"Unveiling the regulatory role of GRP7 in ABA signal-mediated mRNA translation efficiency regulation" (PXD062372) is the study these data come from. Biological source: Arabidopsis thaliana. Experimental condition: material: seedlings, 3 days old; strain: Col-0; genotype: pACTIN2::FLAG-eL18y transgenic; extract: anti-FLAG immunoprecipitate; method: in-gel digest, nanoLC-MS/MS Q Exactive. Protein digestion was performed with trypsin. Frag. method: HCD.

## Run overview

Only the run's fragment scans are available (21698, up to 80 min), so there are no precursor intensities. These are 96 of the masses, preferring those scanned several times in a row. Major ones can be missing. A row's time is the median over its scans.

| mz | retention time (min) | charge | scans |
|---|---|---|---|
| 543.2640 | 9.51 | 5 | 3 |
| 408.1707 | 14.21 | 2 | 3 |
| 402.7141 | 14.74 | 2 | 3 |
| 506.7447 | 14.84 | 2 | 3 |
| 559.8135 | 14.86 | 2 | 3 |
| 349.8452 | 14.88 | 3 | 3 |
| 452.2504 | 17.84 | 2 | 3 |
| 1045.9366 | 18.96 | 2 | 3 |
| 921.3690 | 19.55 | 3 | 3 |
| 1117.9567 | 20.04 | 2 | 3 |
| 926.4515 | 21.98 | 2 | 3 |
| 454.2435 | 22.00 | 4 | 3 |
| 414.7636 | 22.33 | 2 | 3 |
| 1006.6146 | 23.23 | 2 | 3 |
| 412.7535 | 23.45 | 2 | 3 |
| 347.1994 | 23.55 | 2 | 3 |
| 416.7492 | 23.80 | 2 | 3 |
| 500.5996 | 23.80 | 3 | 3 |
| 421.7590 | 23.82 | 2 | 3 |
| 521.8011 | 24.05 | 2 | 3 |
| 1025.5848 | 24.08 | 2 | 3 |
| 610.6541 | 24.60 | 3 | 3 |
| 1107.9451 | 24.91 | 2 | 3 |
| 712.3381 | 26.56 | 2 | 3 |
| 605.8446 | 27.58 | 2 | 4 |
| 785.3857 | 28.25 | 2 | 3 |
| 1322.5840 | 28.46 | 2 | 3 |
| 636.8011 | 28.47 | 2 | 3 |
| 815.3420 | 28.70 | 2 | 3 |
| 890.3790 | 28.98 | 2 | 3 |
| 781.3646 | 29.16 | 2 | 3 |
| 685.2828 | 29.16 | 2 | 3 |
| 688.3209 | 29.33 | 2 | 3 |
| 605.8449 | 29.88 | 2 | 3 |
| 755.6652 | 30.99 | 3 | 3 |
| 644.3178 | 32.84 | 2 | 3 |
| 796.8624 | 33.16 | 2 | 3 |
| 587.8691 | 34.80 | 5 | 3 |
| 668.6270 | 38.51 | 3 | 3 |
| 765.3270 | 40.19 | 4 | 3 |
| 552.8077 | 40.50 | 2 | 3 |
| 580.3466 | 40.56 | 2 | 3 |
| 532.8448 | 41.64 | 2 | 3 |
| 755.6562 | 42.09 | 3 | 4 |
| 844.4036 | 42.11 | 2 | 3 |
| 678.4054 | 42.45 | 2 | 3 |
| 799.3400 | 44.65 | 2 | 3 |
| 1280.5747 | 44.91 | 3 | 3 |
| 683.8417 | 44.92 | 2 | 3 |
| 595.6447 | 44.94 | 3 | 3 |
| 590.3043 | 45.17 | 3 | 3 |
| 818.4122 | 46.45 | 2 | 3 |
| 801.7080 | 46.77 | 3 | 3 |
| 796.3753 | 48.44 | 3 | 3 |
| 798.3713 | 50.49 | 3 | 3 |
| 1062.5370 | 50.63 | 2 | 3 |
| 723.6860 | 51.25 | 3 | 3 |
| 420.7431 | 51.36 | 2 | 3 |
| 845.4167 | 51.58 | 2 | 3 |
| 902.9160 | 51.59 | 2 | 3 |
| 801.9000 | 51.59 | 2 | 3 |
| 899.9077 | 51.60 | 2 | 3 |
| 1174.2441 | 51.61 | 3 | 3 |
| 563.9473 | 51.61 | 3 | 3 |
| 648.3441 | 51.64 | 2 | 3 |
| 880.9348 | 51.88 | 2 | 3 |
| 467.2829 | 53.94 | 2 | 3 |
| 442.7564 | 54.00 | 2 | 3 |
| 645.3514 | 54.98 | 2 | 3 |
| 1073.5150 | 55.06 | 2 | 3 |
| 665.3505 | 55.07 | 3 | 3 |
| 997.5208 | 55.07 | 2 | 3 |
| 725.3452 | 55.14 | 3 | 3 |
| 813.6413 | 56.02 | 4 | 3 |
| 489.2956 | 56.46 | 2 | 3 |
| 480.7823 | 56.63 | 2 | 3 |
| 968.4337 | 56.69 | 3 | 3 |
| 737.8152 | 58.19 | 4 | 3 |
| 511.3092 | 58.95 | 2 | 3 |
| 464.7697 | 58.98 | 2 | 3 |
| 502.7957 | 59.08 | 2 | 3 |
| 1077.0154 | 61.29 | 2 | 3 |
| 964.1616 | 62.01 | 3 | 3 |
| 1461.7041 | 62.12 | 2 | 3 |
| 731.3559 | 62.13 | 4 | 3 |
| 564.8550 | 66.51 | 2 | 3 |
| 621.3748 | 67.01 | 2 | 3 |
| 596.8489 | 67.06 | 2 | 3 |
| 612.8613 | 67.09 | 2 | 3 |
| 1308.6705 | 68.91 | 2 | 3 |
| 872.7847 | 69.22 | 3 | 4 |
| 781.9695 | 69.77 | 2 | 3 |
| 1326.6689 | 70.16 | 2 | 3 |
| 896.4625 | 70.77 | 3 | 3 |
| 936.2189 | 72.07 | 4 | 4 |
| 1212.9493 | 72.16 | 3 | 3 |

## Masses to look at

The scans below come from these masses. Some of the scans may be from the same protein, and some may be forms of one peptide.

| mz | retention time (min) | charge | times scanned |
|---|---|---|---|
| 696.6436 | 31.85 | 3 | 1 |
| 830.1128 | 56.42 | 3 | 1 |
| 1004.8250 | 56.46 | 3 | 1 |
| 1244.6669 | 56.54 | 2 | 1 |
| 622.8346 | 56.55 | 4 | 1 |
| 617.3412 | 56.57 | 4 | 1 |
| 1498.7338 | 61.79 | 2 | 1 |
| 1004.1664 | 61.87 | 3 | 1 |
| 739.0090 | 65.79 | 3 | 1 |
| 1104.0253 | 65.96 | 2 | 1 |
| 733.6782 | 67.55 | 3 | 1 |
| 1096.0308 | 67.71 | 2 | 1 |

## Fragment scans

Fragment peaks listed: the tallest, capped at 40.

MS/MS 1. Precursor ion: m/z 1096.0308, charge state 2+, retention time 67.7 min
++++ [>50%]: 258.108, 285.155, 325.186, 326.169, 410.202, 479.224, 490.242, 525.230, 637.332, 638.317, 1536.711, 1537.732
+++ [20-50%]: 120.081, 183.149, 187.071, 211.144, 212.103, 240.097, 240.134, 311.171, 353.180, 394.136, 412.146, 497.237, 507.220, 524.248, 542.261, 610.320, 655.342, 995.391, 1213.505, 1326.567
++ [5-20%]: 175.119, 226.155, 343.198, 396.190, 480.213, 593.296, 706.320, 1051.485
Putative IDs:
1. EGALGNIPIIAFC[Propionamide]DTDSPMR (75%)
2. something else (25%)
From: Small ribosomal subunit protein uS2z (RPSaA, Q08682), if the peptide is right
Identified fragments: 490.242 y4 | 285.155 internal LGN | 525.230 b6-NH3 | 1536.711 y13 | 325.186 internal NIP | 258.108 b3 | 638.317 b7-NH3 | 637.332 b7-H2O | 410.202 b5-H2O | 524.248 b6-H2O | 353.180 b4-H2O | 183.149 internal IP-CO | 211.144 internal IP | 1213.505 y10 | 187.071 b2 | 995.391 y8 | 240.097 b3-H2O | 120.081 immonium F | 655.342 b7 | 1326.567 y11 | 542.261 b6 | 175.119 y1 | 706.320 y6

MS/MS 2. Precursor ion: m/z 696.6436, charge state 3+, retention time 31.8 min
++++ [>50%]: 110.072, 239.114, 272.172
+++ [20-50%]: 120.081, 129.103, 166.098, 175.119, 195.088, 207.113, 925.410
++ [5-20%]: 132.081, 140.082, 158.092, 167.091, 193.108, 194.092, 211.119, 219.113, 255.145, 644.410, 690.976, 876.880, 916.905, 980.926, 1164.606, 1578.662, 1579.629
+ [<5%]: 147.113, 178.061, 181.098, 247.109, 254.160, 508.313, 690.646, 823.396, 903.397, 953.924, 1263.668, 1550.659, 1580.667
Putative IDs:
1. HTPGTFTNQMQTSFSEPR, carrying a sodium ion in place of a proton (+21.982 Da) at an undetermined site (30%)
2. something else (70%)
From: Small ribosomal subunit protein uS2z (RPSaA, Q08682) (or a close relative), if the peptide is right
Identified fragments: 272.172 y2 | 110.072 immonium H | 239.114 b2 | 925.410 y16²⁺ | 175.119 y1 | 120.081 immonium F | 255.145 y2-NH3 | 211.119 a2 | 690.976 precursor-NH3³⁺ | 916.905 y16-NH3²⁺ | 876.880 y15²⁺ | 158.092 y1-NH3 | 254.160 y2-H2O | 690.646 precursor-H2O³⁺

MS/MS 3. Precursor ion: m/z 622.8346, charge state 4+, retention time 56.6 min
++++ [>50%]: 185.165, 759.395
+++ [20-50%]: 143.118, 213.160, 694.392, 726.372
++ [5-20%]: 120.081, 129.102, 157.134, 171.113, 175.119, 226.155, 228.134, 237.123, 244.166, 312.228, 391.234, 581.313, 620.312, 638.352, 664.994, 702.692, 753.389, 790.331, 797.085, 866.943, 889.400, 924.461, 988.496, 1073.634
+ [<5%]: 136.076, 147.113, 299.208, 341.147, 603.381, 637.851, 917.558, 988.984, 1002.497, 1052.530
Putative IDs:
1. VIVAIENPQDIIVQSARPYGQR with a sodium ion in place of a proton (+21.982 Da) (unlocalised) (40%)
2. something else (60%)
From: Small ribosomal subunit protein uS2z (RPSaA, Q08682), if the peptide is right
Identified fragments: 759.395 y20³⁺ | 185.165 a2 | 726.372 y19³⁺ | 213.160 b2 | 143.118 internal VA-CO | 694.392 y12²⁺ | 171.113 internal VA | 620.312 y5 | 702.692 y18³⁺ | 175.119 y1 | 228.134 internal VQ | 664.994 y17³⁺ | 988.496 y17-NH3²⁺ | 797.085 y21³⁺ | 581.313 y10²⁺ | 312.228 b3 | 136.076 immonium Y | 341.147 internal PQD | 637.851 y11²⁺

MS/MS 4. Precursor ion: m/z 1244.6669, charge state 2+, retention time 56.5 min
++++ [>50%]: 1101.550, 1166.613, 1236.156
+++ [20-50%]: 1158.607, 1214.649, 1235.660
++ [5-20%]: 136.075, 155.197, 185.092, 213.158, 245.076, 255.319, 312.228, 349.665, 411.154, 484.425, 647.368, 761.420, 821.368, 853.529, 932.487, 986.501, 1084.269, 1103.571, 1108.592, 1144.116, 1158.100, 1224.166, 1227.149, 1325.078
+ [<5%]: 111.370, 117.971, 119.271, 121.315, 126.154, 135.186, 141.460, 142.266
Putative IDs:
1. VIVAIENPQDIIVQSARPYGQR + a sodium ion in place of a proton (+21.982 Da) (site open) (40%)
2. something else (60%)
From: Small ribosomal subunit protein uS2z (RPSaA, Q08682), if the peptide is right
Identified fragments: 1236.156 precursor-NH3²⁺ | 1101.550 b10 | 1214.649 b11 | 1235.660 precursor-H2O²⁺ | 647.368 b6 | 761.420 b7 | 213.158 b2 | 312.228 b3 | 136.075 immonium Y

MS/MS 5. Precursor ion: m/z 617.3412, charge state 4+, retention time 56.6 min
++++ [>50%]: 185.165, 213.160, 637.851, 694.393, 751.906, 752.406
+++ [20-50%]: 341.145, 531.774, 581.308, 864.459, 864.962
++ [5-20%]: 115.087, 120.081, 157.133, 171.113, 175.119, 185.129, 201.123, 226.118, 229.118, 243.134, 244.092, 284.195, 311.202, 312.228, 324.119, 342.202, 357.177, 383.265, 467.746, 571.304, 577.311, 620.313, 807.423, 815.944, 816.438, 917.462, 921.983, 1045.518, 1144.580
Putative IDs:
1. VIVAIENPQDIIVQSARPYGQR (99%)
From: Small ribosomal subunit protein uS2z (RPSaA, Q08682)
Identified fragments: 185.165 a2 | 752.406 y13²⁺ isotope | 751.906 y13²⁺ | 213.160 b2 | 637.851 y11²⁺ | 694.393 y12²⁺ | 864.962 y15²⁺ isotope | 581.308 y10²⁺ | 341.145 internal ENP | 864.459 y15²⁺ | 531.774 y9²⁺ | 175.119 y1 | 620.313 y5 | 807.423 y14-NH3²⁺ | 284.195 internal IVA | 226.118 internal PQ | 383.265 b4 | 157.133 internal AI-CO | 312.228 b3 | 171.113 internal VA | 244.092 internal EN | 185.129 internal AI | 917.462 y8-NH3 | 1045.518 y9-NH3 | 243.134 internal IE | 342.202 internal DII | 1144.580 y10-NH3 | 229.118 internal DI | 467.746 y8²⁺ | 201.123 internal DI-CO | 357.177 internal IEN

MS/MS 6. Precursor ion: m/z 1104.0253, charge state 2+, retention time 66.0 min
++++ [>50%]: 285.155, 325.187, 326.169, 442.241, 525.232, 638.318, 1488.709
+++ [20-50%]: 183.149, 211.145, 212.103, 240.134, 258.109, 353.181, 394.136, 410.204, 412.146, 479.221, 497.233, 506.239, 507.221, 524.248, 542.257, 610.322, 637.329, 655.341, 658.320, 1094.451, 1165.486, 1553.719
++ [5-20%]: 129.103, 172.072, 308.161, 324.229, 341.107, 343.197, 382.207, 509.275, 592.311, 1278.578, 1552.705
Putative IDs:
1. EGALGNIPIIAFC[Propionamide]DTDSPM[Oxidation]R (35%)
2. something else (65%)
From: Small ribosomal subunit protein uS2z (RPSaA, Q08682), if the peptide is right
Identified fragments: 525.232 b6-NH3 | 1488.709 y13-CH4SO | 325.187 internal NIP | 442.241 y4-CH4SO | 285.155 internal LGN | 638.318 b7-NH3 | 410.204 b5-H2O | 353.181 b4-H2O | 258.109 b3 | 637.329 b7-H2O | 506.239 y4 | 524.248 b6-H2O | 542.257 b6 | 1553.719 y13 isotope | 1165.486 y10-CH4SO | 655.341 b7 | 658.320 y6-CH4SO | 1094.451 y9-CH4SO | 1278.578 y11-CH4SO | 1552.705 y13 | 382.207 internal GNIP | 324.229 internal IPI

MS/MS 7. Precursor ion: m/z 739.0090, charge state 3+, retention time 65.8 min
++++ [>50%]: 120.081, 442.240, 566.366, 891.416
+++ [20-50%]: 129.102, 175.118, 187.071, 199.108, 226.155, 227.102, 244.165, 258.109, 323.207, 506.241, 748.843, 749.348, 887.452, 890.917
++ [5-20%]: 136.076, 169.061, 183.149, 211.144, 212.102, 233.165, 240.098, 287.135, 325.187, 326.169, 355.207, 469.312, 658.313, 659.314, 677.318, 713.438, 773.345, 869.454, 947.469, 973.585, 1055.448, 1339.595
Putative IDs: unidentified

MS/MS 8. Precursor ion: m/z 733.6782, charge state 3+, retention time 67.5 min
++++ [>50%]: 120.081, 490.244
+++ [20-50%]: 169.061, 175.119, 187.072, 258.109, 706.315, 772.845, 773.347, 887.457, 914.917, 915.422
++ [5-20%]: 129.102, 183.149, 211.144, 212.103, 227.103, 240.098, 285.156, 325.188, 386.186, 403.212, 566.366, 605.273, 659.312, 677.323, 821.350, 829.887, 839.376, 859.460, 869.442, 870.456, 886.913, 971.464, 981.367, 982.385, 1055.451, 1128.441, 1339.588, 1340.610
Putative IDs: no peptide assigned

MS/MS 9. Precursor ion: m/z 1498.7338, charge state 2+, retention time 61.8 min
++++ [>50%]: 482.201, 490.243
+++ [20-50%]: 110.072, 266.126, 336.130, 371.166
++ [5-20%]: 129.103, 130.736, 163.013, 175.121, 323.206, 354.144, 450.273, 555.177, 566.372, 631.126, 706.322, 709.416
Putative IDs:
1. TDHQPIKEGALGNIPIIAFC[Carbamidomethyl]DTDSPMR (60%)
2. something else (40%)
From: Small ribosomal subunit protein uS2z (RPSaA, Q08682), if the peptide is right
Identified fragments: 490.243 y4 | 482.201 b4 | 110.072 immonium H | 266.126 internal HQ | 336.130 b3-H2O | 354.144 b3 | 706.322 y6 | 175.121 y1

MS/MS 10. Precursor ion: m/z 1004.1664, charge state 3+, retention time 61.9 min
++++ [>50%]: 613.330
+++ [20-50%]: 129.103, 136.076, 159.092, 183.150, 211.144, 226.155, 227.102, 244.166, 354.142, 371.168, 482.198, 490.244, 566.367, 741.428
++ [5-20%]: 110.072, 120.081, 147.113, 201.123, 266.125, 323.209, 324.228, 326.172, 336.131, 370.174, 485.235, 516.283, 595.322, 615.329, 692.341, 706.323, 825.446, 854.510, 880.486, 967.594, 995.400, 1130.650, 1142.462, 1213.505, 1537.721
Putative IDs:
1. TDHQPIKEGALGNIPIIAFC[Propionamide]DTDSPMR (40%)
2. something else (60%)
From: Small ribosomal subunit protein uS2z (RPSaA, Q08682), if the peptide is right
Identified fragments: 490.244 y4 | 354.142 b3 | 482.198 b4 | 110.072 immonium H | 336.131 b3-H2O | 120.081 immonium F | 706.323 y6 | 692.341 b6 | 1142.462 y9 | 995.400 y8 | 615.329 b12-H2O²⁺ | 324.228 internal IPI | 1213.505 y10

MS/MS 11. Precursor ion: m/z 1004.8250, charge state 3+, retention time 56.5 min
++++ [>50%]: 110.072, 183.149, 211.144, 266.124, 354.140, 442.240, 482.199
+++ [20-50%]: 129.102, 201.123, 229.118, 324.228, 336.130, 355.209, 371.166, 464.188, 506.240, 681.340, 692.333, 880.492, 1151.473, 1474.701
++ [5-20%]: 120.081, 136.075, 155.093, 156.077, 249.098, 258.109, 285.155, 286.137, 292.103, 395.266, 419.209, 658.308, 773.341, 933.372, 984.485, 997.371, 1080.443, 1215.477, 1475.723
Putative IDs:
1. TDHQPIKEGALGNIPIIAFC[Carbamidomethyl]DTDSPM[Oxidation]R (90%)
From: Small ribosomal subunit protein uS2z (RPSaA, Q08682)
Identified fragments: 482.199 b4 | 354.140 b3 | 442.240 y4-CH4SO | 110.072 immonium H | 506.240 y4 | 336.130 b3-H2O | 692.333 b6 | 681.340 b13²⁺ | 1151.473 y10-CH4SO | 324.228 internal IPI | 1474.701 y13-CH4SO | 355.209 y3-CH4SO | 464.188 b4-H2O | 419.209 y3 | 1080.443 y9-CH4SO | 285.155 internal LGN | 120.081 immonium F | 395.266 internal PIIA | 258.109 internal EGA | 933.372 y8-CH4SO | 997.371 y8 | 1215.477 y10 | 773.341 y7-CH4SO

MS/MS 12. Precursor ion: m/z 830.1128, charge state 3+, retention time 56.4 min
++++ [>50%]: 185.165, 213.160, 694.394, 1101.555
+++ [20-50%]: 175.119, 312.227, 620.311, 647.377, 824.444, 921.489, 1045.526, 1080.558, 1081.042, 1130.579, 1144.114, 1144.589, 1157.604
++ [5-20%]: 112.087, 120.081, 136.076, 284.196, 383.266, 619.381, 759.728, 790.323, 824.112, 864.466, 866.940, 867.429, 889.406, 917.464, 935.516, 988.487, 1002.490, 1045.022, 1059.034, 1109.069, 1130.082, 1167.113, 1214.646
Putative IDs:
1. VIVAIENPQDIIVQSARPYGQR with a sodium ion in place of a proton (+21.982 Da); the site is not settled (40%)
2. something else (60%)
From: Small ribosomal subunit protein uS2z (RPSaA, Q08682), if the peptide is right
Identified fragments: 185.165 a2 | 213.160 b2 | 694.394 y12²⁺ | 1101.555 b10 | 175.119 y1 | 620.311 y5 | 1130.579 y20-NH3²⁺ isotope | 824.444 precursor-NH3³⁺ | 312.227 b3 | 1045.526 y9-NH3 | 1080.558 y19-NH3²⁺ | 647.377 b6 | 1144.589 y10-NH3 | 921.489 y16²⁺ | 1157.604 b21²⁺ | 136.076 immonium Y | 1130.082 y20-NH3²⁺ | 383.266 b4 | 988.487 y17-NH3²⁺ | 1214.646 b11 | 824.112 precursor-H2O³⁺ | 619.381 a6 | 284.196 internal IVA | 917.464 y8-NH3 | 112.087 immonium R-NH3 | 1045.022 y18-NH3²⁺ | 864.466 y15²⁺

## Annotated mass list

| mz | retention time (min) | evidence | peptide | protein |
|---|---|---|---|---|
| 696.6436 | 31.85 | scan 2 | HTPGTFTNQMQTSFSEPR with a sodium ion in place of a proton (+21.982 Da) (unlocalised) (only a guess) | RPSaA (or a close relative), if the peptide is right |
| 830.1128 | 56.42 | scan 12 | VIVAIENPQDIIVQSARPYGQR and a sodium ion in place of a proton (+21.982 Da), position not fixed by the fragments (only a guess) | RPSaA, if the peptide is right |
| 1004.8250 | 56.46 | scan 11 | TDHQPIKEGALGNIPIIAFC[Carbamidomethyl]DTDSPM[Oxidation]R | RPSaA |
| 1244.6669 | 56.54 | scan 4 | VIVAIENPQDIIVQSARPYGQR and a sodium ion in place of a proton (+21.982 Da), position not fixed by the fragments (only a guess) | RPSaA, if the peptide is right |
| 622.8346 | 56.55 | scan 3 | VIVAIENPQDIIVQSARPYGQR with a sodium ion in place of a proton (+21.982 Da) (unlocalised) (only a guess) | RPSaA, if the peptide is right |
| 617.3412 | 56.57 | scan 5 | VIVAIENPQDIIVQSARPYGQR | RPSaA |
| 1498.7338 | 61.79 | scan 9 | TDHQPIKEGALGNIPIIAFC[Carbamidomethyl]DTDSPMR (uncertain) | RPSaA, if the peptide is right |
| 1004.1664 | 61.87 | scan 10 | TDHQPIKEGALGNIPIIAFC[Propionamide]DTDSPMR (only a guess) | RPSaA, if the peptide is right |
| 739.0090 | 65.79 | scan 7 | unlabelled | - |
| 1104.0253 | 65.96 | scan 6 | EGALGNIPIIAFC[Propionamide]DTDSPM[Oxidation]R (only a guess) | RPSaA, if the peptide is right |
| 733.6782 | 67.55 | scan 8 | unlabelled | - |
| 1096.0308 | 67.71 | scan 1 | EGALGNIPIIAFC[Propionamide]DTDSPMR (uncertain) | RPSaA, if the peptide is right |

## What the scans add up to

- Scans 5 and 11: 2 peptides of Small ribosomal subunit protein uS2z (RPSaA, Q08682). These scans cover residues 68-89 and 133-159 of its 298 residues. Scans 1, 2, 3, 4, 6, 9, 10 and 12 may belong here too.